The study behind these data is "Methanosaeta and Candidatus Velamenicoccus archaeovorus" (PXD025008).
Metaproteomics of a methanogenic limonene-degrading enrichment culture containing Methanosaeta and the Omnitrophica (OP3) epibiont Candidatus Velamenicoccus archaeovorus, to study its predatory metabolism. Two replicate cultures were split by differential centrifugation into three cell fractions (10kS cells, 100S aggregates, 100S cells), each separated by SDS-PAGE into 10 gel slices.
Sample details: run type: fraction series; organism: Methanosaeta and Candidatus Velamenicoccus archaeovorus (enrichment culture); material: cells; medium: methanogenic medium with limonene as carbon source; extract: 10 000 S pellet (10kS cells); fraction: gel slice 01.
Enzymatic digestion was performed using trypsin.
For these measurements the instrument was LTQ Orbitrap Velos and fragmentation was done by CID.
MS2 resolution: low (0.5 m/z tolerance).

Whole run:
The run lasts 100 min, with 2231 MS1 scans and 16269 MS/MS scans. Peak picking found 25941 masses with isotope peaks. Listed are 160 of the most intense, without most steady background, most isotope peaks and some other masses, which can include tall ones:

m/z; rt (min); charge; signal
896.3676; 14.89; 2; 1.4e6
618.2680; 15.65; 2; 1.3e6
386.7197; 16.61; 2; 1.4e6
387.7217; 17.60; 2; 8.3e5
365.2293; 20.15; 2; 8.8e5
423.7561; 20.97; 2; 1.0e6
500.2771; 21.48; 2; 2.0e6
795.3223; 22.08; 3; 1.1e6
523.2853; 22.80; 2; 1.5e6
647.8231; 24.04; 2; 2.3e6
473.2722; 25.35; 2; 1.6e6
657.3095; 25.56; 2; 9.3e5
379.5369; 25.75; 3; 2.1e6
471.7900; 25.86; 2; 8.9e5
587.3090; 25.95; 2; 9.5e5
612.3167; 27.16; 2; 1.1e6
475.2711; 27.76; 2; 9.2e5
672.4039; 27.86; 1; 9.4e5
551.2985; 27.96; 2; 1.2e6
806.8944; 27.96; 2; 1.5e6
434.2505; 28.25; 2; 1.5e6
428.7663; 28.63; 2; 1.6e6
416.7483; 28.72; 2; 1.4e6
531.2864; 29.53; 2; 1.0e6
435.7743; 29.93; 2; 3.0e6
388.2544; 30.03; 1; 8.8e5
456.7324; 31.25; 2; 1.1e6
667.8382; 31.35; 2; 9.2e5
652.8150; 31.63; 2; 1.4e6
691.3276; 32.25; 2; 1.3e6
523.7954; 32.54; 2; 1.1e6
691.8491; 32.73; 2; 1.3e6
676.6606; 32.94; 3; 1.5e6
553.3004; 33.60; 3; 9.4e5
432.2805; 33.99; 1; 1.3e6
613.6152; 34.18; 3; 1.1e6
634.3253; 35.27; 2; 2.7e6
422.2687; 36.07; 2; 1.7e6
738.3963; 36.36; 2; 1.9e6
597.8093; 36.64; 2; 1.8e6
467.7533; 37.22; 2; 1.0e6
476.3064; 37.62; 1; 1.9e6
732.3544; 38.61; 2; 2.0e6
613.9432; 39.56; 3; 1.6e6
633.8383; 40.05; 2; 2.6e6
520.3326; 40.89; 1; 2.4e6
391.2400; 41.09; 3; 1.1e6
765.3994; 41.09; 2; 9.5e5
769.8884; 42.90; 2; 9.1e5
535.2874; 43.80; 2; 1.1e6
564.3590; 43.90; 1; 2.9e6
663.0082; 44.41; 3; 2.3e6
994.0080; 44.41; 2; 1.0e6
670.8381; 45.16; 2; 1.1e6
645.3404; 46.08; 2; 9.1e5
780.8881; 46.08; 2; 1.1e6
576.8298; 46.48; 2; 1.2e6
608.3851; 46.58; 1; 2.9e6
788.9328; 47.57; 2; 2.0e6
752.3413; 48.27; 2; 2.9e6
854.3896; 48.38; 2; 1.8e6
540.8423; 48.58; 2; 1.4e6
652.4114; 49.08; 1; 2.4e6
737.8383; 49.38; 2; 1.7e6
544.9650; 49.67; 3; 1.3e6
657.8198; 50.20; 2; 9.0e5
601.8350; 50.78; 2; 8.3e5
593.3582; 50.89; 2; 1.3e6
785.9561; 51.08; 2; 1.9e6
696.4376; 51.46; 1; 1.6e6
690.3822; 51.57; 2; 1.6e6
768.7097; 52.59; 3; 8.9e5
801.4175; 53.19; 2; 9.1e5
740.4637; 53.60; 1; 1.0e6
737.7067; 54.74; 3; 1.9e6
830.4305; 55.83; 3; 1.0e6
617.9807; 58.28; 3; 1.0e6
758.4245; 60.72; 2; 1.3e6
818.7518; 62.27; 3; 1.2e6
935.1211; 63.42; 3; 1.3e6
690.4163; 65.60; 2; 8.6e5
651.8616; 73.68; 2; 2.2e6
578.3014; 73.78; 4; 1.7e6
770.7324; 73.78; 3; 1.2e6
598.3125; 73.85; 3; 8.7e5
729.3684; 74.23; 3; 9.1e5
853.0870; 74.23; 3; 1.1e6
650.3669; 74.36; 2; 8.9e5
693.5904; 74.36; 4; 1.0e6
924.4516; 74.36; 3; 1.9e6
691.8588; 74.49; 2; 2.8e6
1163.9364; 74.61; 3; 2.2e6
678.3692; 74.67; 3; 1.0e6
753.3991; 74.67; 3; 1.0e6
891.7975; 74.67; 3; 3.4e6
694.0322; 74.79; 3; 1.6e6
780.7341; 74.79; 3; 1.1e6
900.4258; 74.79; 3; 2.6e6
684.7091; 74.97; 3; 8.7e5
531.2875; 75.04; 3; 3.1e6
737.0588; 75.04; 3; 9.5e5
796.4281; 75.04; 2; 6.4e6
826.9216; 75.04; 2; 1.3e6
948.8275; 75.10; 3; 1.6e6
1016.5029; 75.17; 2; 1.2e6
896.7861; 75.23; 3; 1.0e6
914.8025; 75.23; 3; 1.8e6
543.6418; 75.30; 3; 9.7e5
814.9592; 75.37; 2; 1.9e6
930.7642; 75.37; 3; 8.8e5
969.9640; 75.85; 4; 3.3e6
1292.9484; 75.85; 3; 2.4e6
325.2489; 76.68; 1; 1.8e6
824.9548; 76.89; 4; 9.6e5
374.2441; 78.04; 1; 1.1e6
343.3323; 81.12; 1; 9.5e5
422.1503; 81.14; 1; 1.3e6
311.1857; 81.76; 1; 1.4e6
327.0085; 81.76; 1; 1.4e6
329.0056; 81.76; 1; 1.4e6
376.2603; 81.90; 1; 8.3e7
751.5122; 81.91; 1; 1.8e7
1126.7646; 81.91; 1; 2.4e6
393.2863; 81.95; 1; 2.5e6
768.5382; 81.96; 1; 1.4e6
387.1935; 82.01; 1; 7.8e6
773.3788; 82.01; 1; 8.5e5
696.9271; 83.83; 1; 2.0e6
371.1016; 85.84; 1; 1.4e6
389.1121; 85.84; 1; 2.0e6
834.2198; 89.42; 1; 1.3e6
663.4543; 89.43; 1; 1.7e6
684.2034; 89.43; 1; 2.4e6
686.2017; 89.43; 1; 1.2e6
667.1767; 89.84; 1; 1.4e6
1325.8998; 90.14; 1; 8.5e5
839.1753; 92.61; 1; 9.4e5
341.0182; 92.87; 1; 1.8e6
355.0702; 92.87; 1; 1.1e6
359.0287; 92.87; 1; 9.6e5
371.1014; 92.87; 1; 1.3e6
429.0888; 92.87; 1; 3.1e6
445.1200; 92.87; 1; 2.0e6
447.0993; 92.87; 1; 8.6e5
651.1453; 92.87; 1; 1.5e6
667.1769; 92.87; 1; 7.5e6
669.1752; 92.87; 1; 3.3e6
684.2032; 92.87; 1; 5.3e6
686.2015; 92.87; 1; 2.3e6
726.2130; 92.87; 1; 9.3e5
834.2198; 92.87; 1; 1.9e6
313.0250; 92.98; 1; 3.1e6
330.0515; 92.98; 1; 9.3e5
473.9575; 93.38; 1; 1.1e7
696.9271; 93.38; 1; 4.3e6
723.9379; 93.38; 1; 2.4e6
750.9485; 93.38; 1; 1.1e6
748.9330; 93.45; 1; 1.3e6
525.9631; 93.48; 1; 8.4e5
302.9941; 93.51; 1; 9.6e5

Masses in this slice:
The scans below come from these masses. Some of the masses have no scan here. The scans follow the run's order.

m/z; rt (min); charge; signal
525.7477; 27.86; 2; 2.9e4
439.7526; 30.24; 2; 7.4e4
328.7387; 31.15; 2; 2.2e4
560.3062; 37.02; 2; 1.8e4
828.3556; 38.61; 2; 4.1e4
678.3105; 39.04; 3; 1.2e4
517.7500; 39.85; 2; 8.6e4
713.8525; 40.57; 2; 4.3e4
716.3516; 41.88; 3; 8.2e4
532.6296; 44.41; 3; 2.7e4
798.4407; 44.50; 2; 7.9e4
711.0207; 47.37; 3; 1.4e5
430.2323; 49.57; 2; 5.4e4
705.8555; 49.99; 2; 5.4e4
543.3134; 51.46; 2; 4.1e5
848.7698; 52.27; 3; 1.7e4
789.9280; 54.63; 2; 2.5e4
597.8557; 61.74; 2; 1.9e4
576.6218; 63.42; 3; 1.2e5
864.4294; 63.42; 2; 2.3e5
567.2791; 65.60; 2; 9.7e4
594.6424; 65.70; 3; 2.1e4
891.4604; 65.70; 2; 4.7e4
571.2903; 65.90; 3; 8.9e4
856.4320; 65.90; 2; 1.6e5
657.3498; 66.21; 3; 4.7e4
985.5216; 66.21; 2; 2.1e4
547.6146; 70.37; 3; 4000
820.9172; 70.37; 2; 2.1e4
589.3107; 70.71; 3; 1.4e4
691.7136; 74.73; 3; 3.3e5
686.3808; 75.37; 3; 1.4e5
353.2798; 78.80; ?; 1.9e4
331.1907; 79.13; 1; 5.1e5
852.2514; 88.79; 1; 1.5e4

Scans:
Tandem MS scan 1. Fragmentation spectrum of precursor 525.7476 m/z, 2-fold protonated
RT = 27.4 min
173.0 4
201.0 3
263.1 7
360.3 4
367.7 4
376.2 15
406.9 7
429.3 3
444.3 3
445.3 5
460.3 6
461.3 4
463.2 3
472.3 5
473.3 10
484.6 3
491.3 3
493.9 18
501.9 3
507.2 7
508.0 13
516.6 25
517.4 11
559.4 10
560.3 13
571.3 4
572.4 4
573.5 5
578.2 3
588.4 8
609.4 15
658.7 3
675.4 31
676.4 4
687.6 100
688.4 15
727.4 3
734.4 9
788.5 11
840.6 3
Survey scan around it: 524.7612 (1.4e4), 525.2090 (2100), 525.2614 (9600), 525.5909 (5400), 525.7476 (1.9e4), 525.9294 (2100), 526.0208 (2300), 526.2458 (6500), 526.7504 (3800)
Ions assigned: {"263.1": "b2", "360.3": "y3", "376.2": "b3", "445.3": "b4-H2O", "463.2": "b4", "473.3": "y4", "516.6": "p-H2O++", "560.3": "b5-H2O", "571.3": "y5-NH3", "578.2": "b5", "588.4": "y5", "675.4": "y6", "676.4": "y6 isotope", "788.5": "y7"}
Assignment: M(ox)DLSDINAR
Match confidence: 99%
Other possibilities: -

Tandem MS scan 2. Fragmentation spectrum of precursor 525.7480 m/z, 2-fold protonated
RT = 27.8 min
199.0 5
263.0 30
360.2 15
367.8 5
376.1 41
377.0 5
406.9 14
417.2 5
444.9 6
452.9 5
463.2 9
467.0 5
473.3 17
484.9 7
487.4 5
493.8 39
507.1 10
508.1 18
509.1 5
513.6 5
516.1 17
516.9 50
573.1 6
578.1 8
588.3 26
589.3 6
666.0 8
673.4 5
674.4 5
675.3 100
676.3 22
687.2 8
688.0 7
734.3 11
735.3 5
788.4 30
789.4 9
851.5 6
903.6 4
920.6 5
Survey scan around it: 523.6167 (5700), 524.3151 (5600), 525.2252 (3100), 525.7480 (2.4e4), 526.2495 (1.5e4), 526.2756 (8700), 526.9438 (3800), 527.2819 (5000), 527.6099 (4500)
The same precursor as scan 1 and at about the same time. Shared peaks include that scan's b3, b4, b5, y3, y4, y5, y6 and y7.
Ions assigned: {"263.0": "b2", "360.2": "y3", "376.1": "b3", "377.0": "b3 isotope", "463.2": "b4", "473.3": "y4", "516.9": "p-H2O++", "578.1": "b5", "588.3": "y5", "589.3": "y5 isotope", "675.3": "y6", "676.3": "y6 isotope", "788.4": "y7", "789.4": "y7 isotope", "903.6": "y8"}
Assignment: M(ox)DLSDINAR
Match confidence: 99%
Other possibilities: -

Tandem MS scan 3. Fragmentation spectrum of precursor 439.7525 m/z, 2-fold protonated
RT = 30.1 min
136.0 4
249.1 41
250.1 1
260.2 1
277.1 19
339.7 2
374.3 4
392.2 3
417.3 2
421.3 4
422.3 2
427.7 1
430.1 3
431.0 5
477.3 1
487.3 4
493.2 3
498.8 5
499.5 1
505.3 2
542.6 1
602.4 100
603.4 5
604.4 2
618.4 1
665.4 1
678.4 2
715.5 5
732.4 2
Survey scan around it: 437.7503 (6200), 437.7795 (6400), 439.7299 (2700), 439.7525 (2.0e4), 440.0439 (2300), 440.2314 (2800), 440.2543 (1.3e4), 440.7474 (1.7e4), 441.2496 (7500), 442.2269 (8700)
Ions assigned: {"249.1": "a2", "277.1": "b2", "374.3": "y3", "431.0": "p-H2O++", "487.3": "b4-H2O", "505.3": "b4", "602.4": "y5", "603.4": "y5 isotope", "618.4": "b5", "732.4": "b6"}
Assignment: YLIDINK
Match confidence: 95%
Other possibilities: -

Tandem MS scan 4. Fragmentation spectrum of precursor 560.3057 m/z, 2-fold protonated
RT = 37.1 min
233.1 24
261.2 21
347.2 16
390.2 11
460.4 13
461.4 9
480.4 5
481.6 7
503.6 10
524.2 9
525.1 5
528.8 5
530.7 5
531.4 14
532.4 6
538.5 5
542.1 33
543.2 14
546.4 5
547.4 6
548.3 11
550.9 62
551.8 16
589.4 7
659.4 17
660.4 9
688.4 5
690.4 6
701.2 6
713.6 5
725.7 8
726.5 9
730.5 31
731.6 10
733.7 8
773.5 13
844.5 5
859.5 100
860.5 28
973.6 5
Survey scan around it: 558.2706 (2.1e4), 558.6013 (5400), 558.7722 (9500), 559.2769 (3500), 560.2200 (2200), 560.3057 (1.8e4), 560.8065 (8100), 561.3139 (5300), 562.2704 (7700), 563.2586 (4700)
Ions assigned: {"233.1": "a2", "261.2": "b2", "347.2": "y3", "390.2": "b3", "460.4": "y4", "531.4": "y5", "532.4": "y5 isotope", "550.9": "p-H2O++", "589.4": "b5", "659.4": "y6", "713.6": "y7-NH3", "730.5": "y7", "731.6": "y7 isotope", "773.5": "b7", "844.5": "b8", "859.5": "y8", "860.5": "y8 isotope", "973.6": "b9"}
Assignment: LFEAQAIAEK
Match confidence: 99%
Other possibilities: -

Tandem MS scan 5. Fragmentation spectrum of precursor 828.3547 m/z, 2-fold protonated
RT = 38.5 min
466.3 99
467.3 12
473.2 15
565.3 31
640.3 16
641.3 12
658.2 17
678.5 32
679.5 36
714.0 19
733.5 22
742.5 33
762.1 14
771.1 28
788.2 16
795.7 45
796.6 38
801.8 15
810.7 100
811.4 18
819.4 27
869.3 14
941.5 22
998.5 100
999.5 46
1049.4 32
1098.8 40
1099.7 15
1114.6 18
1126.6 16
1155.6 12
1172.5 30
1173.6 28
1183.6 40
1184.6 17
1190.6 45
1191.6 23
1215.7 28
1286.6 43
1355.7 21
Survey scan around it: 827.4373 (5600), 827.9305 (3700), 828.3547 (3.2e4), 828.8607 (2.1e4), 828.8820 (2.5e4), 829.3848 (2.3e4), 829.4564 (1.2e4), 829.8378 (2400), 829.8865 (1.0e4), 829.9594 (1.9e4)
Ions assigned: none
Assignment: unknown

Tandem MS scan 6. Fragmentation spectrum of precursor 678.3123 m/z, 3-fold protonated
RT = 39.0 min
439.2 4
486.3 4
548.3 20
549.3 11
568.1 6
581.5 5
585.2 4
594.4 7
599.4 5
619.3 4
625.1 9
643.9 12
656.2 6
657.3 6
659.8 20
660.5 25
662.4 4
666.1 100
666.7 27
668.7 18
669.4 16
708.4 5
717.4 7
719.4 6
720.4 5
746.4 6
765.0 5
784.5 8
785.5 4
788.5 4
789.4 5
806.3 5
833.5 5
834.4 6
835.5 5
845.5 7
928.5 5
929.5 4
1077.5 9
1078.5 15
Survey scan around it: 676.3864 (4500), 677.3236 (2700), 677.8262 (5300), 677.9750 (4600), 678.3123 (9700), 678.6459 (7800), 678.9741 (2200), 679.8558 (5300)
Ions assigned: {"439.2": "y3", "486.3": "b4", "594.4": "y11++", "599.4": "b5", "625.1": "b12++", "643.9": "y12++", "717.4": "y13++", "746.4": "b6", "784.5": "y6", "785.5": "y6 isotope", "845.5": "b7", "928.5": "y8"}
Assignment: DKLEIM(ox)VGSDGSTDETYR at M+1
Match confidence: 99%
Other possibilities: -

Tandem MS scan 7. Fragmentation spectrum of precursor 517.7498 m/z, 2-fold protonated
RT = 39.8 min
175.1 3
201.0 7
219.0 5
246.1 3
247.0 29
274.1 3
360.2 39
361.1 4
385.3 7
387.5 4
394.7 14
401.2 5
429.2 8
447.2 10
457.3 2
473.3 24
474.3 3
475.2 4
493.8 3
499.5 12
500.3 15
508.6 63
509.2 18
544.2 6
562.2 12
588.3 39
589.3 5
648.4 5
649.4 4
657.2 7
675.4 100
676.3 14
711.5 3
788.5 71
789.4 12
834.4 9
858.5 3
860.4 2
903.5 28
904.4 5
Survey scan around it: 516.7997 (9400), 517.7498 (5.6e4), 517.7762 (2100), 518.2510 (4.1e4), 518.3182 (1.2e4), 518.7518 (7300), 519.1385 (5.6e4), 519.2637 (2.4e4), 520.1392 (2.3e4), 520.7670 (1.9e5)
Against scan 1, the neutral mass is about 16.00 Da lighter. The peaks in common include scan 1's y4, y5, y6 and y7. Moved by the same mass: scan 1's b2 to 247.0, b4 to 447.2, b5 to 562.2.
Ions assigned: {"175.1": "y1", "219.0": "a2", "246.1": "y2", "247.0": "b2", "360.2": "b3 or y3", "394.7": "y7++", "429.2": "b4-H2O", "447.2": "b4", "473.3": "y4", "474.3": "y4 isotope", "508.6": "p-H2O++", "544.2": "b5-H2O", "562.2": "b5", "588.3": "y5", "589.3": "y5 isotope", "675.4": "y6", "676.3": "y6 isotope", "788.5": "y7", "860.4": "b8", "903.5": "y8", "904.4": "y8 isotope"}
Assignment: MDLSDINAR
Match confidence: 99%
Other possibilities: -

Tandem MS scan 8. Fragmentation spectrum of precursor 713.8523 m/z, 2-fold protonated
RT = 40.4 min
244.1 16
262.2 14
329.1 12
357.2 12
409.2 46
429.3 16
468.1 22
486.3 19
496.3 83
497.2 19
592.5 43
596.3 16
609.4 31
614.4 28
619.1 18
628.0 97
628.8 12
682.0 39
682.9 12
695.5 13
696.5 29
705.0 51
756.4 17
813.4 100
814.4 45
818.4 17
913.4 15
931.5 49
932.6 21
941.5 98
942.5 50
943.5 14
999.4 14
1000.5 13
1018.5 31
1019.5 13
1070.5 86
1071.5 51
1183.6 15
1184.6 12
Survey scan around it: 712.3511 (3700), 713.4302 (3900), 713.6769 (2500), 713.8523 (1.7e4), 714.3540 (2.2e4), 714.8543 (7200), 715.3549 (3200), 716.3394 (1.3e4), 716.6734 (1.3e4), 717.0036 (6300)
Ions assigned: {"244.1": "b3", "262.2": "y2", "329.1": "a4", "357.2": "b4", "409.2": "y3", "468.1": "b5-H2O", "486.3": "b5", "496.3": "y4", "497.2": "y4 isotope", "592.5": "y10++", "596.3": "b6-H2O", "609.4": "y5", "614.4": "b6", "619.1": "y11-H2O++", "628.0": "y11++", "705.0": "p-H2O++", "756.4": "y6", "813.4": "y7", "814.4": "y7 isotope", "818.4": "b8", "913.4": "b9-H2O", "931.5": "b9", "932.6": "b9 isotope", "941.5": "y8", "942.5": "y8 isotope", "1018.5": "b10", "1019.5": "b10 isotope", "1070.5": "y9", "1071.5": "y9 isotope", "1183.6": "y10", "1184.6": "y10 isotope"}
Assignment: TAALEQGM(ox)ISFSR
Match confidence: 99%
Other possibilities: -

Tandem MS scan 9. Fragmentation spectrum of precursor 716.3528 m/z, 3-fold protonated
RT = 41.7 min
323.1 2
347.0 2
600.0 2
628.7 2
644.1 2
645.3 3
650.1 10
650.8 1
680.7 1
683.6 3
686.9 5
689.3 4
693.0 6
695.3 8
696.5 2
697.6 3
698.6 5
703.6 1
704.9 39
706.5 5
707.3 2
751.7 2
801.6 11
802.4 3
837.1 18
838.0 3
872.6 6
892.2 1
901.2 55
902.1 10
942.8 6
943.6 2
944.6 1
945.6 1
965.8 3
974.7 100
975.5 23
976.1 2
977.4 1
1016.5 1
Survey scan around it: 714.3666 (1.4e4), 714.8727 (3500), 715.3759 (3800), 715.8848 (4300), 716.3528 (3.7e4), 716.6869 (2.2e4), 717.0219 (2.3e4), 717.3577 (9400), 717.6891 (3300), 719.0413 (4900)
Ions assigned: {"347.0": "b3", "645.3": "y6", "650.1": "y18+++", "801.6": "y14++", "837.1": "y15++", "872.6": "y16++", "901.2": "y17++", "974.7": "y18++"}
Assignment: AQM(ox)GAATFTIYESDGATLRK
Match confidence: 90%
Other possibilities: -

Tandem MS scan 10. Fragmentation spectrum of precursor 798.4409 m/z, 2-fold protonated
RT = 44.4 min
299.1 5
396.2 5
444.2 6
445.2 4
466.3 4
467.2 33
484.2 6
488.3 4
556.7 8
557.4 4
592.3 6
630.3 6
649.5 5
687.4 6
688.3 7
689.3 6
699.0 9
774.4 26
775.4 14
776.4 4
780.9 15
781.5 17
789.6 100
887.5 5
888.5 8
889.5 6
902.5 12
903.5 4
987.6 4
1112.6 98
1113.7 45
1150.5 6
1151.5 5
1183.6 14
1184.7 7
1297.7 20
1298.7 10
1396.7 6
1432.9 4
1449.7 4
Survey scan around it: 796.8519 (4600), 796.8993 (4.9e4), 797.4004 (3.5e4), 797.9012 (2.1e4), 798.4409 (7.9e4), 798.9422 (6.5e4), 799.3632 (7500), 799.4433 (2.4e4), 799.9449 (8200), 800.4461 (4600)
Ions assigned: {"299.1": "b3", "396.2": "b4-NH3", "466.3": "b5-H2O", "467.2": "b5-NH3", "484.2": "b5", "488.3": "y4", "556.7": "y11++", "592.3": "y12++", "630.3": "y6", "649.5": "y13++", "699.0": "y14++", "774.4": "y8", "775.4": "y8 isotope", "789.6": "p-H2O++", "902.5": "y9", "903.5": "y9 isotope", "1112.6": "y11", "1113.7": "y11 isotope", "1183.6": "y12", "1184.7": "y12 isotope", "1297.7": "y13", "1298.7": "y13 isotope", "1396.7": "y14", "1432.9": "b15-NH3"}
Assignment: QAVNAPIQGSAADLIK
Match confidence: 99%
Other possibilities: -

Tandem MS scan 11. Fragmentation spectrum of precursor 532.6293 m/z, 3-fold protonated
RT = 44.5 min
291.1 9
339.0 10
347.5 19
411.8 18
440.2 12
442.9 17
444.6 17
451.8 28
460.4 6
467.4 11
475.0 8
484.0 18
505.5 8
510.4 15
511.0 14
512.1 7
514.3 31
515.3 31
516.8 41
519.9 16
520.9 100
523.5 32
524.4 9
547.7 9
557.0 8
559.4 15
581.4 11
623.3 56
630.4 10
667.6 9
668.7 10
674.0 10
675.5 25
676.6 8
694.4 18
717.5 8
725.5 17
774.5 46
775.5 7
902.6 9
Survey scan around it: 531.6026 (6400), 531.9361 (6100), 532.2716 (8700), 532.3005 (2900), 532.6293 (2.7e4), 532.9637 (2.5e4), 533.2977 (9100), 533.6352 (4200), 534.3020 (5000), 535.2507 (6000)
The same neutral mass as scan 10, at another charge and at about the same time. The peaks in common include scan 10's y6, y8, y9 and y11++.
Ions assigned: {"411.8": "b8++", "440.2": "b9++", "451.8": "y9++", "475.0": "b10-H2O++", "484.0": "b10++", "510.4": "b11-H2O++", "557.0": "y11++", "559.4": "y5", "581.4": "b6", "630.4": "y6", "694.4": "b7", "717.5": "y7", "725.5": "b15++ or y15-H2O++", "774.5": "y8", "775.5": "y8 isotope", "902.6": "y9"}
Assignment: QAVNAPIQGSAADLIK
Match confidence: 90%
Other possibilities: -

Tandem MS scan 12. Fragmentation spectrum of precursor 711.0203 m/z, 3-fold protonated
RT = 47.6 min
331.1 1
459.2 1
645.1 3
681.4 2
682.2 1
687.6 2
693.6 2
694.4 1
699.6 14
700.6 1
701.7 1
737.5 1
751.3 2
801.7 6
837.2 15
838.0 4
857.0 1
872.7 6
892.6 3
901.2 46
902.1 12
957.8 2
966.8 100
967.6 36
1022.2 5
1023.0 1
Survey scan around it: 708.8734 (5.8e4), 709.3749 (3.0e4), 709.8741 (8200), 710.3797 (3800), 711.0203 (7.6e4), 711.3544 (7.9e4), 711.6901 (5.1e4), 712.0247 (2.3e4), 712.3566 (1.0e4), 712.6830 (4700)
Relative to scan 9, this peptide measures about 16.00 Da lighter. Shared peaks include that scan's y14++, y15++, y16++ and y17++. Moved by the same mass, divided by the ion's charge: scan 9's b3 to 331.1, y18++ to 966.8.
Ions assigned: {"331.1": "b3", "459.2": "b5", "687.6": "y19+++", "751.3": "y13++", "801.7": "y14++", "837.2": "y15++", "872.7": "y16++", "901.2": "y17++", "966.8": "y18++"}
Assignment: AQMGAATFTIYESDGATLRK
Match confidence: 90%
Other possibilities: -

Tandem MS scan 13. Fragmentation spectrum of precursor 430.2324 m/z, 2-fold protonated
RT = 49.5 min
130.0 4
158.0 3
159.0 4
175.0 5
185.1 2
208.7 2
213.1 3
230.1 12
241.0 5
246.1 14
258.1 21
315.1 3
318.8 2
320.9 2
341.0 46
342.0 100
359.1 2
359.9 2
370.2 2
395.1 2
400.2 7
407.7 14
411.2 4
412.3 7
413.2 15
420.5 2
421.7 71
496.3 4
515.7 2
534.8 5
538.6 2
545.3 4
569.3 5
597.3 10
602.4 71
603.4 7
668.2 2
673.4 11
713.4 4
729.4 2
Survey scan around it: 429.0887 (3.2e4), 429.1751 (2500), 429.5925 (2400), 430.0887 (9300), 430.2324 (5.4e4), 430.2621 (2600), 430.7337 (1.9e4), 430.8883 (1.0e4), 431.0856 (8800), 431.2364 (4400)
Ions assigned: {"158.0": "y1-NH3", "175.0": "y1", "230.1": "a2", "246.1": "y2", "258.1": "b2", "315.1": "b3", "400.2": "a4", "421.7": "p-H2O++", "545.3": "y4", "597.3": "b5-NH3", "602.4": "y5", "603.4": "y5 isotope", "673.4": "y6"}
Assignment: WAGLWAR
Match confidence: 90%
Other possibilities: -

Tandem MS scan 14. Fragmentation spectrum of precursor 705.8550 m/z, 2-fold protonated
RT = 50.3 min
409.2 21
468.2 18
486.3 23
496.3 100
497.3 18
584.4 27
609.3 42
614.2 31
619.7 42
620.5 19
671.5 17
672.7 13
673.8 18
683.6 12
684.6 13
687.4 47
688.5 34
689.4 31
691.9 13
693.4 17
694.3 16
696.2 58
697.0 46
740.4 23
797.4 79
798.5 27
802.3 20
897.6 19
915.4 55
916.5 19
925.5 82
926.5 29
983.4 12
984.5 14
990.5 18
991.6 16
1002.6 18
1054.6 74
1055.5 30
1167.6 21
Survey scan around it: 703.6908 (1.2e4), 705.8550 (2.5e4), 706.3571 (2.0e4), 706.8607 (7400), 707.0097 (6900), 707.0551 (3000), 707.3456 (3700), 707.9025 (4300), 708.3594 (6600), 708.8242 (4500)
Compared with scan 8, the neutral mass is about 15.99 Da lighter. Shared peaks include scan 8's b5, b6, y3, y4 and y5. Shifted by that mass: that scan's b8 to 802.3, b9 to 915.4, b10 to 1002.6, y6 to 740.4, y7 to 797.4.
Ions assigned: {"409.2": "y3", "468.2": "b5-H2O", "486.3": "b5", "496.3": "y4", "497.3": "y4 isotope", "584.4": "y10++", "609.3": "y5", "614.2": "b6", "619.7": "y11++", "671.5": "b7", "740.4": "y6", "797.4": "y7", "798.5": "y7 isotope", "802.3": "b8", "897.6": "b9-H2O", "915.4": "b9", "916.5": "b9 isotope", "925.5": "y8", "926.5": "y8 isotope", "984.5": "b10-H2O", "1002.6": "b10", "1054.6": "y9", "1055.5": "y9 isotope", "1167.6": "y10"}
Assignment: TAALEQGMISFSR
Match confidence: 99%
Other possibilities: -

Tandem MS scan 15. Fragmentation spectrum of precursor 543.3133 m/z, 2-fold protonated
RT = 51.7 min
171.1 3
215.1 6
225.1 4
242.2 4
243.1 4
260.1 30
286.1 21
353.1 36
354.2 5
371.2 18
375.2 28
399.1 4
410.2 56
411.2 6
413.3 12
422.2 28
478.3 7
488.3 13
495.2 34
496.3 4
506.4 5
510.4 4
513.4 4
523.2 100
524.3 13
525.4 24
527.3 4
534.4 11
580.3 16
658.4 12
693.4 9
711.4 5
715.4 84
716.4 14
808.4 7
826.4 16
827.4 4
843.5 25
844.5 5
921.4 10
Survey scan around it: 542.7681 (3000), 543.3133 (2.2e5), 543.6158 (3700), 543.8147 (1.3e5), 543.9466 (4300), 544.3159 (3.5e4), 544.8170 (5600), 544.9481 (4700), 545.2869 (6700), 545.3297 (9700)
Ions assigned: {"215.1": "a2", "225.1": "b2-H2O", "242.2": "y2-H2O", "243.1": "b2", "260.1": "y2", "353.1": "b3-H2O", "371.2": "b3", "375.2": "y3", "410.2": "b4-H2O", "413.3": "y8-H2O++", "422.2": "y8++", "488.3": "y4", "513.4": "a5", "523.2": "b5-H2O", "527.3": "y5-H2O", "534.4": "p-H2O++", "580.3": "b6-H2O", "658.4": "y6", "693.4": "b7-H2O", "711.4": "b7", "715.4": "y7", "716.4": "y7 isotope", "808.4": "b8-H2O", "826.4": "b8", "827.4": "b8 isotope", "843.5": "y8", "844.5": "y8 isotope", "921.4": "b9-H2O"}
Assignment: ELQGLGLDIK
Match confidence: 99%
Other possibilities: -

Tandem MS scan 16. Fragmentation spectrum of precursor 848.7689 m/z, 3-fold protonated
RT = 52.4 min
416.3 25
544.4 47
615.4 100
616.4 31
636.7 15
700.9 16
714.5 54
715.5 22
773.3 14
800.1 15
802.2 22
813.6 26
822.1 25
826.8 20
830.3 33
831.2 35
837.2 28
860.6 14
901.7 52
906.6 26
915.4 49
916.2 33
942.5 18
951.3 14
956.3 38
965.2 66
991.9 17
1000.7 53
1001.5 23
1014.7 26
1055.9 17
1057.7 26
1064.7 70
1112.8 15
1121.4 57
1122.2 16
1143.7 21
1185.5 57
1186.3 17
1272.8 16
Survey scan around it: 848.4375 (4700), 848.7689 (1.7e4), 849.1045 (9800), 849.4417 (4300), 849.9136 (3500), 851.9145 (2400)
Ions assigned: {"416.3": "y3", "544.4": "y4", "615.4": "y5", "616.4": "y5 isotope", "636.7": "b13++", "700.9": "y13++", "714.5": "y6", "715.5": "y6 isotope", "813.6": "y7", "822.1": "y15++", "901.7": "b9", "906.6": "b18-H2O++", "915.4": "b18++", "942.5": "y8", "965.2": "b19++", "1000.7": "b20++", "1014.7": "b10", "1057.7": "y9", "1064.7": "b21++", "1121.4": "b22++", "1143.7": "b11", "1185.5": "b23++ or y10", "1272.8": "y11"}
Assignment: TTGEKEVGVIEGASQDEVVAQLQR at M+1
Match confidence: 99%
Other possibilities: -

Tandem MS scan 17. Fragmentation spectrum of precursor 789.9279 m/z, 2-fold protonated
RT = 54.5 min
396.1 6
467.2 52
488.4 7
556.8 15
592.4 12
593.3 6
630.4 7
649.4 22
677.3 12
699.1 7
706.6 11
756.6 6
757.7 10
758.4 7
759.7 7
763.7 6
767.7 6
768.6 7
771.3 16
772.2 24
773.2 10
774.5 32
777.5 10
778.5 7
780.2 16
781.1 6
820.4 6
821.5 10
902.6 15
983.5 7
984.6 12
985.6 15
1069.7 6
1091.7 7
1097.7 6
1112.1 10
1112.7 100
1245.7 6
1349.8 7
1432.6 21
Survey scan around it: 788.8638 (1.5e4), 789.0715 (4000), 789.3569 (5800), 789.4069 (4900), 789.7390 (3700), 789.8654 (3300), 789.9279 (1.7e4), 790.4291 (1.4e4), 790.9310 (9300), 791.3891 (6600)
Against scan 11, this peptide measures about 17.02 Da lighter. The peaks in common include scan 11's y6, y8, y9 and y11++. Moved by the same mass: that scan's b7 to 677.3.
Ions assigned: {"396.1": "b4", "467.2": "b5", "488.4": "y4", "556.8": "y11++", "592.4": "y12++", "630.4": "y6", "649.4": "a7 or y13++", "677.3": "b7", "699.1": "y14++", "756.6": "y8-H2O", "774.5": "y8", "777.5": "a8", "902.6": "y9", "1091.7": "b12", "1112.7": "y11", "1432.6": "b15"}
Assignment: (pyro)-QAVNAPIQGSAADLIK
Match confidence: 99%
Other possibilities: -

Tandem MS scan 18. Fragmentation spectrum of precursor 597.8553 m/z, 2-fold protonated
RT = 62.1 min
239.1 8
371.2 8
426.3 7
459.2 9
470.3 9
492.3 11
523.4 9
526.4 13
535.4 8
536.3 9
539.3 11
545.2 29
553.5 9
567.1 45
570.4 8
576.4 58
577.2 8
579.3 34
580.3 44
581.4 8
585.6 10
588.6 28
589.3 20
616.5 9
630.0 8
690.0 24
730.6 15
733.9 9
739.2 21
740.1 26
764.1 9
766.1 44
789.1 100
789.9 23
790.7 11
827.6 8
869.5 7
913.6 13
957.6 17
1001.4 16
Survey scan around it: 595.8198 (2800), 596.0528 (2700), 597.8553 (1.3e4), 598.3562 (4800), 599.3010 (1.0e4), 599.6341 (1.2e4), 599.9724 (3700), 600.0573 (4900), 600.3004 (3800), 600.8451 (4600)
Ions assigned: none
Assignment: unknown

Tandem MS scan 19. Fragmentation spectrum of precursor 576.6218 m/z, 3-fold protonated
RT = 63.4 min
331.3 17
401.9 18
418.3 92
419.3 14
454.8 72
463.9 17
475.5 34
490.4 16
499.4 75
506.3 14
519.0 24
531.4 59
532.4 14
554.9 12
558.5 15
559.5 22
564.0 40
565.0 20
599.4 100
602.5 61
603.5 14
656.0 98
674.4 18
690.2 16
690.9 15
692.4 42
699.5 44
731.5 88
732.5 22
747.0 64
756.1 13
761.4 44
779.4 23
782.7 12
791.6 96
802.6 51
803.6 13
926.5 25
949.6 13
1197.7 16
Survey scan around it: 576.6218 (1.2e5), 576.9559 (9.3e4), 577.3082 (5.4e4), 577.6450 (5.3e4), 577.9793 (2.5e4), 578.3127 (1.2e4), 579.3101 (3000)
Ions assigned: {"331.3": "y3", "401.9": "y8++", "418.3": "y4", "419.3": "y4 isotope", "454.8": "b8-H2O++", "463.9": "b8++", "475.5": "y9++", "490.4": "b9-H2O++", "499.4": "b9++", "519.0": "y10++", "531.4": "y5", "532.4": "y5 isotope", "554.9": "b10-H2O++", "564.0": "b10++", "599.4": "b11++", "602.5": "y6", "603.5": "y6 isotope", "656.0": "b12++", "674.4": "b6-H2O", "692.4": "b6", "699.5": "b13++", "731.5": "y7", "732.5": "y7 isotope", "747.0": "b14-H2O++", "756.1": "b14++", "761.4": "b7-H2O", "779.4": "b7", "782.7": "b15-H2O++ or y15-NH3++", "791.6": "b15++", "802.6": "y8", "803.6": "y8 isotope", "926.5": "b8", "949.6": "y9", "1197.7": "b11"}
Assignment: M(ox)SQESLSFAEALSLAK
Match confidence: 99%
Other possibilities: -

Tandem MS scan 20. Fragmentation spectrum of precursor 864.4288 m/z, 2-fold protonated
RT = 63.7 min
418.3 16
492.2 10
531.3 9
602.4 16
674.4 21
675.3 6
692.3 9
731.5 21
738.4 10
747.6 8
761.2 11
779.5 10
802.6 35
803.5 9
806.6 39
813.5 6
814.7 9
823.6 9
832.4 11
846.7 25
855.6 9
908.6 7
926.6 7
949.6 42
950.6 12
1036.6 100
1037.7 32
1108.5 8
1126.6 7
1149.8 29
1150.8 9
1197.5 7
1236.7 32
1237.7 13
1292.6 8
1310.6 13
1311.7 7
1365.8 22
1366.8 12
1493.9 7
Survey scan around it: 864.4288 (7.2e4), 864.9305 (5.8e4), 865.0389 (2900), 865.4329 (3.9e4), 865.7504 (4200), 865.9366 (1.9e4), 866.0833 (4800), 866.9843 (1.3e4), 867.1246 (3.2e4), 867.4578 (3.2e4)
The same neutral mass as scan 19, at another charge and at about the same time. Recurring here: that scan's b8, b11, y4, y5, y6, y7, y8 and y9.
Ions assigned: {"418.3": "y4", "492.2": "b4", "531.3": "y5", "602.4": "y6", "674.4": "b6-H2O", "692.3": "b6", "731.5": "y7", "738.4": "y14-H2O++", "747.6": "y14++", "761.2": "b7-H2O", "779.5": "b7", "802.6": "y8", "803.5": "y8 isotope", "855.6": "p-H2O++", "908.6": "b8-H2O", "926.6": "b8", "949.6": "y9", "950.6": "y9 isotope", "1036.6": "y10", "1037.7": "y10 isotope", "1108.5": "b10-H2O", "1126.6": "b10", "1149.8": "y11", "1150.8": "y11 isotope", "1197.5": "b11", "1236.7": "y12", "1237.7": "y12 isotope", "1292.6": "b12-H2O", "1310.6": "b12", "1311.7": "b12 isotope", "1365.8": "y13", "1366.8": "y13 isotope", "1493.9": "y14"}
Assignment: M(ox)SQESLSFAEALSLAK
Match confidence: 99%
Other possibilities: -

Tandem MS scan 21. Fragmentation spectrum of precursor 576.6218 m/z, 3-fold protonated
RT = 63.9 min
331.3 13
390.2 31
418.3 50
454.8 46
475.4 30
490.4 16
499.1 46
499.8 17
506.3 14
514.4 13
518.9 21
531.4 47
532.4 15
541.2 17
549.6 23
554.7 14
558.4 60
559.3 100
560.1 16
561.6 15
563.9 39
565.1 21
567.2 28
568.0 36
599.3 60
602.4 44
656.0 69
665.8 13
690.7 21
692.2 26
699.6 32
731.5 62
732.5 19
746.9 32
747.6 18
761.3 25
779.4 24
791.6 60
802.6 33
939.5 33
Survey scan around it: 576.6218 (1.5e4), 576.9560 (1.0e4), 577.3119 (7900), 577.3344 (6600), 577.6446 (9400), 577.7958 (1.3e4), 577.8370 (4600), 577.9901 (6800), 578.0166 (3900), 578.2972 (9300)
Same precursor as scan 19 and at about the same time. Shared peaks include that scan's y3, y4, y5, y6, y7, y8, y9++ and y10++.
Ions assigned: {"331.3": "y3", "418.3": "y4", "454.8": "b8-H2O++", "475.4": "y9++", "490.4": "b9-H2O++", "499.1": "b9++", "514.4": "y5-NH3", "518.9": "y10++", "531.4": "y5", "532.4": "y5 isotope", "563.9": "b10++", "599.3": "b11++", "602.4": "y6", "656.0": "b12++", "692.2": "b6", "699.6": "b13++", "731.5": "y7", "732.5": "y7 isotope", "747.6": "y14++", "761.3": "b7-H2O", "779.4": "b7", "791.6": "b15++", "802.6": "y8"}
Assignment: M(ox)SQESLSFAEALSLAK
Match confidence: 99%
Other possibilities: -

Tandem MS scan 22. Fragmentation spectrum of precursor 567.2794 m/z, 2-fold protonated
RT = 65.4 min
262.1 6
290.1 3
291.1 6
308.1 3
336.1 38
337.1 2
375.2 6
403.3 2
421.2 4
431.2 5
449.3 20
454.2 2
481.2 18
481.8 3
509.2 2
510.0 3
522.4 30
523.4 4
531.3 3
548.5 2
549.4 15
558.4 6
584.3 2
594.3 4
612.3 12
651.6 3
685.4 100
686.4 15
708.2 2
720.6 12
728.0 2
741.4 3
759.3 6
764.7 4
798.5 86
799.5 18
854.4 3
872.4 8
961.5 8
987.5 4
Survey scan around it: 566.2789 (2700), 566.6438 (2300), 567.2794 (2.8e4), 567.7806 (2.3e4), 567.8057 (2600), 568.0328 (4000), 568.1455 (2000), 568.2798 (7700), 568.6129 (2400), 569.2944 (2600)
Ions assigned: {"262.1": "y2", "308.1": "a3", "336.1": "b3", "375.2": "y3", "431.2": "b4-H2O", "449.3": "b4", "481.2": "y7++", "510.0": "y8++", "522.4": "y4", "523.4": "y4 isotope", "558.4": "p-H2O++", "584.3": "a5", "594.3": "b5-H2O", "612.3": "b5", "685.4": "y5", "686.4": "y5 isotope", "741.4": "b6-H2O", "759.3": "b6", "798.5": "y6", "799.5": "y6 isotope", "854.4": "b7-H2O", "872.4": "b7", "961.5": "y7", "987.5": "b8"}
Assignment: DGYLYFLDK
Match confidence: 99%
Other possibilities: -

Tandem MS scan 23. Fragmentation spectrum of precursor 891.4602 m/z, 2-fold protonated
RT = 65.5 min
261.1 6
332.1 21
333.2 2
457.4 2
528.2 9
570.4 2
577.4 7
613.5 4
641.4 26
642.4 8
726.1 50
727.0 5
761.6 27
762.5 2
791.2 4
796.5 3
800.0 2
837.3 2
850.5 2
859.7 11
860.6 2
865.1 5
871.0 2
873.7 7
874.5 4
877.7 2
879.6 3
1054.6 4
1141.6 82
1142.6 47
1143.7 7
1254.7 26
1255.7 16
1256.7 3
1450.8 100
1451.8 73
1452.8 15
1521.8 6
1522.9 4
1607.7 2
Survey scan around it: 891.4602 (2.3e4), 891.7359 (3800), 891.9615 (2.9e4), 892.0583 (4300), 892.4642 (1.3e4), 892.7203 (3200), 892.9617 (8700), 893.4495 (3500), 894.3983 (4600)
Ions assigned: {"261.1": "b2", "332.1": "b3", "528.2": "b5", "613.5": "a6", "641.4": "b6", "642.4": "b6 isotope", "726.1": "y12++", "761.6": "y13++", "796.5": "y6", "879.6": "y7-H2O", "1141.6": "y9", "1142.6": "y9 isotope", "1254.7": "y10", "1255.7": "y10 isotope", "1450.8": "y12", "1451.8": "y12 isotope", "1521.8": "y13", "1522.9": "y13 isotope", "1607.7": "b14"}
Assignment: M(ox)LAPVLPFTSEEIYR
Match confidence: 90%
Other possibilities: -

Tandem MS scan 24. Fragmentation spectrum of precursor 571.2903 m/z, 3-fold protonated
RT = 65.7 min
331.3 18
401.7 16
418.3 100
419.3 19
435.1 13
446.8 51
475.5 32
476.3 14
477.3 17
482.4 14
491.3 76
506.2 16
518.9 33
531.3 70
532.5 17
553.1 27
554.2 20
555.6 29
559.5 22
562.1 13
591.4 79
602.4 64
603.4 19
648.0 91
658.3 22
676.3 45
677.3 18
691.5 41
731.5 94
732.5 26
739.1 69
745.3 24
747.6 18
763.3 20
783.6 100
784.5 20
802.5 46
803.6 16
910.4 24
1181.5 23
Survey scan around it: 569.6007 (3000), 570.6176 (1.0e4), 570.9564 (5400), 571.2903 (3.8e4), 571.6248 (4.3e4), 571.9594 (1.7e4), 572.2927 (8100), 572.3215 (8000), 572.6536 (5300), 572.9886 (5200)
Relative to scan 20, the neutral mass is about 15.99 Da lighter. The peaks in common include that scan's y4, y5, y6, y7, y8 and y14++. Shifted by that mass: that scan's b6 to 676.3, b7 to 763.3, b8 to 910.4, b11 to 1181.5.
Ions assigned: {"331.3": "y3", "401.7": "y8++", "418.3": "y4", "419.3": "y4 isotope", "446.8": "b8-H2O++", "475.5": "y9++", "482.4": "b9-H2O++", "491.3": "b9++", "518.9": "y10++", "531.3": "y5", "532.5": "y5 isotope", "555.6": "b10++", "591.4": "b11++", "602.4": "y6", "603.4": "y6 isotope", "648.0": "b12++", "658.3": "b6-H2O", "676.3": "b6", "677.3": "b6 isotope", "691.5": "b13++", "731.5": "y7", "732.5": "y7 isotope", "745.3": "b7-H2O", "747.6": "y14++", "763.3": "b7", "783.6": "b15++", "802.5": "y8", "803.6": "y8 isotope", "910.4": "b8", "1181.5": "b11"}
Assignment: MSQESLSFAEALSLAK
Match confidence: 99%
Other possibilities: -

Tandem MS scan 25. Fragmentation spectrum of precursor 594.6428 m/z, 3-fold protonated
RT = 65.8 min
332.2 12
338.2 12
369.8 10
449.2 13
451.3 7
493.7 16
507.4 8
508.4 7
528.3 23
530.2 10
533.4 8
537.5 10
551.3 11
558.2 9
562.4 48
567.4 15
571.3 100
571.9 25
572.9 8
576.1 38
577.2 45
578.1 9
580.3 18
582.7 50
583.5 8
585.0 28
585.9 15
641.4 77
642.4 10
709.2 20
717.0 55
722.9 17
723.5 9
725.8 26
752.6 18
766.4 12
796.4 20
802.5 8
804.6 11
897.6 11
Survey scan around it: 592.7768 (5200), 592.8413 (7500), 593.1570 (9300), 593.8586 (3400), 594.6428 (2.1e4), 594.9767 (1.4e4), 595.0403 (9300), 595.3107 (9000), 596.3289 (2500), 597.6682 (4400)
Same neutral mass as scan 23, in a different charge state and at about the same time. The peaks in common include that scan's b3, b5, b6, y6 and y12++.
Ions assigned: {"332.2": "b3", "338.2": "y2", "369.8": "b7++", "449.2": "y7++", "451.3": "y3", "493.7": "b9++", "528.3": "b5", "537.5": "b10++", "562.4": "y9-H2O++ or y4-H2O", "571.3": "y9++", "580.3": "y4", "641.4": "b6", "642.4": "b6 isotope", "717.0": "y12-H2O++", "722.9": "b13++", "725.8": "y12++", "796.4": "y6", "804.6": "b14++", "897.6": "y7"}
Assignment: M(ox)LAPVLPFTSEEIYR
Match confidence: 99%
Other possibilities: -

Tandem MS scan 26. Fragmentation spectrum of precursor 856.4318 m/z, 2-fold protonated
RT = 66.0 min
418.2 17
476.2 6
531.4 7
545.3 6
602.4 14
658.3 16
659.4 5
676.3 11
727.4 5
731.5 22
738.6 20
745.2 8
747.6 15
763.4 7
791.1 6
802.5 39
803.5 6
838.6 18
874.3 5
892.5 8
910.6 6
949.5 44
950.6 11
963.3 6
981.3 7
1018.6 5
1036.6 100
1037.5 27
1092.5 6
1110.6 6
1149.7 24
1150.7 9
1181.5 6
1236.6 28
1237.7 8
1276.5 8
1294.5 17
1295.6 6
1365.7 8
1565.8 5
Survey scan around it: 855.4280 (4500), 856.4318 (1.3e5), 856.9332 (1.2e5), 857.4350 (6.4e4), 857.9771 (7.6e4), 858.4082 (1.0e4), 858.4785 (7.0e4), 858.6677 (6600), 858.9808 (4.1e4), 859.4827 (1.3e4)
Same neutral mass as scan 24, at another charge and at about the same time. Recurring here: that scan's b7, b11, y4, y5, y6, y7, y8 and y14++.
Ions assigned: {"418.2": "y4", "476.2": "b4", "531.4": "y5", "545.3": "b5-H2O", "602.4": "y6", "658.3": "b6-H2O", "676.3": "b6", "731.5": "y7", "738.6": "y14-H2O++", "745.2": "b7-H2O", "747.6": "y14++", "763.4": "b7", "791.1": "y15++", "802.5": "y8", "803.5": "y8 isotope", "892.5": "b8-H2O", "949.5": "y9", "950.6": "y9 isotope", "963.3": "b9-H2O", "981.3": "b9", "1018.6": "y10-H2O", "1036.6": "y10", "1037.5": "y10 isotope", "1092.5": "b10-H2O", "1110.6": "b10", "1149.7": "y11", "1150.7": "y11 isotope", "1181.5": "b11", "1236.6": "y12", "1237.7": "y12 isotope", "1276.5": "b12-H2O", "1294.5": "b12", "1295.6": "b12 isotope", "1365.7": "y13", "1565.8": "b15"}
Assignment: MSQESLSFAEALSLAK
Match confidence: 99%
Other possibilities: -

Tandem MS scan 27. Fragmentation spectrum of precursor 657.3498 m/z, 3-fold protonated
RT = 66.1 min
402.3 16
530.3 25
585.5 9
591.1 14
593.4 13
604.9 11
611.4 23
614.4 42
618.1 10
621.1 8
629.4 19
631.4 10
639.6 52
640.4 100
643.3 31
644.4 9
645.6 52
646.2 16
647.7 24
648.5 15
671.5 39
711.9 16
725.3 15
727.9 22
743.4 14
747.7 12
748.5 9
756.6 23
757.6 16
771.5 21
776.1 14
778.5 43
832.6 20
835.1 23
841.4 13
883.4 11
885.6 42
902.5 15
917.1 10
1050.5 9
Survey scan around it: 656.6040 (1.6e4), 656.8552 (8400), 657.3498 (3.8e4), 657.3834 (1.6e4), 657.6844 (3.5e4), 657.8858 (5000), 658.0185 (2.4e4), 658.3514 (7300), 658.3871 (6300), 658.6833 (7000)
Ions assigned: {"402.3": "y3", "530.3": "y4", "611.4": "b6-H2O", "614.4": "y10++", "629.4": "b6", "643.3": "y5", "644.4": "y5 isotope", "671.5": "y11++", "711.9": "b13-H2O++", "725.3": "b7-H2O", "727.9": "y12++", "743.4": "b7", "771.5": "y6", "776.1": "b14-H2O++", "778.5": "y13++", "832.6": "b15-H2O++", "835.1": "y14++", "841.4": "b15++", "885.6": "y15++", "902.5": "y7", "1050.5": "b10-H2O"}
Assignment: AETITINPDLMQLQLNR
Match confidence: 99%
Other possibilities: -

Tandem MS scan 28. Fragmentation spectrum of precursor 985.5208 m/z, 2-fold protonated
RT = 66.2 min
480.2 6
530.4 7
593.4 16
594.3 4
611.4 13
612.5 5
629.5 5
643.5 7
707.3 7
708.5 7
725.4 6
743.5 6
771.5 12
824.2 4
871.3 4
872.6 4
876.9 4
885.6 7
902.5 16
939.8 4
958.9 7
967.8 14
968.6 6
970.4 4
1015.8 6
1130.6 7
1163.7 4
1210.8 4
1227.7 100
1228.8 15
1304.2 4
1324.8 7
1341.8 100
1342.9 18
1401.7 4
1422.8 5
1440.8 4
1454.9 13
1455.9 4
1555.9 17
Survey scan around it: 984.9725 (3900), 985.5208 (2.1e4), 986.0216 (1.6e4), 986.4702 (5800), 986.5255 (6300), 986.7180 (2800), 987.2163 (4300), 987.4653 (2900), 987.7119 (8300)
Same neutral mass as scan 27, at another charge and at about the same time. The peaks in common include that scan's b6, b7, y4, y5, y6 and y7.
Ions assigned: {"530.4": "y4", "611.4": "b6-H2O", "612.5": "b6-H2O isotope", "629.5": "b6", "643.5": "y5", "725.4": "b7-H2O", "743.5": "b7", "771.5": "y6", "902.5": "y7", "1015.8": "y8", "1130.6": "y9", "1210.8": "y10-NH3", "1227.7": "y10", "1228.8": "y10 isotope", "1324.8": "y11-NH3", "1341.8": "y11", "1342.9": "y11 isotope", "1422.8": "b13-H2O", "1440.8": "b13", "1454.9": "y12", "1455.9": "y12 isotope", "1555.9": "y13"}
Assignment: AETITINPDLMQLQLNR
Match confidence: 99%
Other possibilities: -

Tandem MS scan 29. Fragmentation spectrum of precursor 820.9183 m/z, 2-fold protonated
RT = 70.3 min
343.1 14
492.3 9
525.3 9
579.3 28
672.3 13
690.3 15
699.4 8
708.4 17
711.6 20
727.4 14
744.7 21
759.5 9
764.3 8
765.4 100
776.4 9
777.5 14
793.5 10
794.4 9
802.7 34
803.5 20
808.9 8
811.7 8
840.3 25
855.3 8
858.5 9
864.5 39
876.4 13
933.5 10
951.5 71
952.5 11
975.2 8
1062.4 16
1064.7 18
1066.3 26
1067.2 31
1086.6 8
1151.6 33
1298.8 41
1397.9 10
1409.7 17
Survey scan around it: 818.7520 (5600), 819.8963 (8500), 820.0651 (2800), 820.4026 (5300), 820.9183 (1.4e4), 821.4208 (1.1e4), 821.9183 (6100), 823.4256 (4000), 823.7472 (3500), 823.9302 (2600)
Ions assigned: {"343.1": "b3", "492.3": "y4", "579.3": "y5", "672.3": "b6-H2O", "690.3": "b6", "699.4": "y13++", "708.4": "y6", "764.3": "y14++", "765.4": "y7", "777.5": "b7", "858.5": "b8-H2O", "864.5": "y8", "876.4": "b8", "933.5": "b9", "951.5": "y9", "952.5": "y9 isotope", "1064.7": "y10", "1151.6": "y11", "1298.8": "y12", "1397.9": "y13", "1409.7": "b13"}
Assignment: NEVFSLSVGESFLGR
Match confidence: 99%
Other possibilities: -

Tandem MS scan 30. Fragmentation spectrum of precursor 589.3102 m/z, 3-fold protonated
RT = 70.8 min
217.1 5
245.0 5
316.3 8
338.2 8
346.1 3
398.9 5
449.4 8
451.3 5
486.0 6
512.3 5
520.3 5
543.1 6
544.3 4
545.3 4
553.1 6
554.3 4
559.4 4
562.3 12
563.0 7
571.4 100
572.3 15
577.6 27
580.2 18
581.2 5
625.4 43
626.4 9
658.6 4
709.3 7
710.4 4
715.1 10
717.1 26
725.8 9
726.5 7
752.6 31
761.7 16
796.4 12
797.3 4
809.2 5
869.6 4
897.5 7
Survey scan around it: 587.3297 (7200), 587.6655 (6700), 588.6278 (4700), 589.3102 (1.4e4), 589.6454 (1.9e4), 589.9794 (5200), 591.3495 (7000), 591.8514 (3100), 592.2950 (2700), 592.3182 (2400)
Against scan 23, this peptide measures about 16.00 Da lighter. Shared peaks include scan 23's y6, y12++ and y13++. Shifted by that mass: that scan's b2 to 245.0, b3 to 316.3, b5 to 512.3, b6 to 625.4.
Ions assigned: {"217.1": "a2", "245.0": "b2", "316.3": "b3", "338.2": "y2", "398.9": "y6++", "449.4": "y7++", "451.3": "y3", "512.3": "b5", "520.3": "b10-H2O++", "562.3": "y9-H2O++ or y4-H2O", "571.4": "y9++", "580.2": "y4", "581.2": "y4 isotope", "625.4": "b6", "626.4": "b6 isotope", "709.3": "y5", "710.4": "y5 isotope", "715.1": "b13++", "717.1": "y12-H2O++", "725.8": "y12++", "752.6": "y13-H2O++", "761.7": "y13++", "796.4": "y6", "797.3": "y6 isotope", "869.6": "b8", "897.5": "y7"}
Assignment: MLAPVLPFTSEEIYR
Match confidence: 99%
Other possibilities: -

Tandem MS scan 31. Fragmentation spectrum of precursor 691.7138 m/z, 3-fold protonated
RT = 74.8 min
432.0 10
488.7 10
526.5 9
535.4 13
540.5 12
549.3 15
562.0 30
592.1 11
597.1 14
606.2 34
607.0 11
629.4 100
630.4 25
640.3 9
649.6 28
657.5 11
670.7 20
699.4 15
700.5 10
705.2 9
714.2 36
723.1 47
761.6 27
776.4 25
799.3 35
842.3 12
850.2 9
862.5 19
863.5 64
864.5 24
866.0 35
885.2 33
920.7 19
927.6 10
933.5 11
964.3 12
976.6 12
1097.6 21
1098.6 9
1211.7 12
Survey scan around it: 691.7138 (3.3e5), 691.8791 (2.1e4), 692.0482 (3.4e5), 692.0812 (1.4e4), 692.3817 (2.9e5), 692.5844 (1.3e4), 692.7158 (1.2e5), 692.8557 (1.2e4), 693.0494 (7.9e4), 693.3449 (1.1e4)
Ions assigned: {"488.7": "y9++", "540.5": "b10-H2O++", "549.3": "b10++", "597.1": "b11-H2O++", "606.2": "b11++", "629.4": "y6", "649.6": "b12++", "714.2": "b13-H2O++", "723.1": "b13++", "776.4": "y7", "850.2": "y16-H2O++", "863.5": "y8", "864.5": "y8 isotope", "885.2": "b16++", "920.7": "b17++", "927.6": "b8", "964.3": "b18++ or y18-H2O++", "976.6": "y9", "1097.6": "b10", "1098.6": "b10 isotope"}
Assignment: KDLTQDLLGLLSM(ox)PNIASK
Match confidence: 99%
Other possibilities: -

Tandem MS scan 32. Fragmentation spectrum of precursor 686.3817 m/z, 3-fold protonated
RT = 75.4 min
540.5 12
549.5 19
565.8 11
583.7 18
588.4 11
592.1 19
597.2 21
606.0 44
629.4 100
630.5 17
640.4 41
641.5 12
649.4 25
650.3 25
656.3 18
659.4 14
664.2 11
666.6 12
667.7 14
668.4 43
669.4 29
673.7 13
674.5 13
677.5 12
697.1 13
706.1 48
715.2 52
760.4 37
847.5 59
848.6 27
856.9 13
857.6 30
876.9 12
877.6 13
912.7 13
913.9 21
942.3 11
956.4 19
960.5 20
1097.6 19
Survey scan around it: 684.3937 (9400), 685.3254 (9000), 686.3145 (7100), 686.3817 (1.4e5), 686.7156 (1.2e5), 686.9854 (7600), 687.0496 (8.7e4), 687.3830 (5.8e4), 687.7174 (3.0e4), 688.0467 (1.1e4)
Compared with scan 31, the neutral mass is about 16.00 Da lighter. Shared peaks include that scan's b10, b10++, b11++, b12++ and y6. Shifted by that mass, divided by the ion's charge: scan 31's b13++ to 715.2, b17++ to 912.7, y7 to 760.4, y8 to 847.5, y9 to 960.5.
Ions assigned: {"540.5": "b10-H2O++", "549.5": "b10++", "565.8": "y11++", "606.0": "b11++", "629.4": "y6", "630.5": "y6 isotope", "640.4": "b12-H2O++", "649.4": "b12++", "706.1": "b13-H2O++", "715.2": "b13++", "760.4": "y7", "847.5": "y8", "848.6": "y8 isotope", "912.7": "b17++", "960.5": "y9", "1097.6": "b10"}
Assignment: KDLTQDLLGLLSMPNIASK
Match confidence: 90%
Other possibilities: -

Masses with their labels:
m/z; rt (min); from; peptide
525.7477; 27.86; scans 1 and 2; M(ox)DLSDINAR
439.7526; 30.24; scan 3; YLIDINK
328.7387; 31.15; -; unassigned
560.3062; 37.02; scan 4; LFEAQAIAEK
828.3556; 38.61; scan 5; unassigned
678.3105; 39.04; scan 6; DKLEIM(ox)VGSDGSTDETYR at M+1
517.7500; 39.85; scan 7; MDLSDINAR
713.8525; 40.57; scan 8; TAALEQGM(ox)ISFSR
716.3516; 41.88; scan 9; AQM(ox)GAATFTIYESDGATLRK
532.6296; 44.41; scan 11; QAVNAPIQGSAADLIK
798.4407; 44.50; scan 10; QAVNAPIQGSAADLIK
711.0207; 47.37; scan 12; AQMGAATFTIYESDGATLRK
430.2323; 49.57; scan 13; WAGLWAR
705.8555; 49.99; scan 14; TAALEQGMISFSR
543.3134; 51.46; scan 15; ELQGLGLDIK
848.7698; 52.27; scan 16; TTGEKEVGVIEGASQDEVVAQLQR at M+1
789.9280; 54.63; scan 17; (pyro)-QAVNAPIQGSAADLIK
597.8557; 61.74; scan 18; unassigned
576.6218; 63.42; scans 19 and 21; M(ox)SQESLSFAEALSLAK
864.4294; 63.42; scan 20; M(ox)SQESLSFAEALSLAK
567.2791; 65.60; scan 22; DGYLYFLDK
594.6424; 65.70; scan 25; M(ox)LAPVLPFTSEEIYR
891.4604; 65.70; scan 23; M(ox)LAPVLPFTSEEIYR
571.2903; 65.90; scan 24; MSQESLSFAEALSLAK
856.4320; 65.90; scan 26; MSQESLSFAEALSLAK
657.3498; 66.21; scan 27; AETITINPDLMQLQLNR
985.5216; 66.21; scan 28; AETITINPDLMQLQLNR
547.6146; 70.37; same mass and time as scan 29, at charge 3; NEVFSLSVGESFLGR
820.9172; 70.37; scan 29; NEVFSLSVGESFLGR
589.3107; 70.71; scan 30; MLAPVLPFTSEEIYR
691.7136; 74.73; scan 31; KDLTQDLLGLLSM(ox)PNIASK
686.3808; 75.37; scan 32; KDLTQDLLGLLSMPNIASK
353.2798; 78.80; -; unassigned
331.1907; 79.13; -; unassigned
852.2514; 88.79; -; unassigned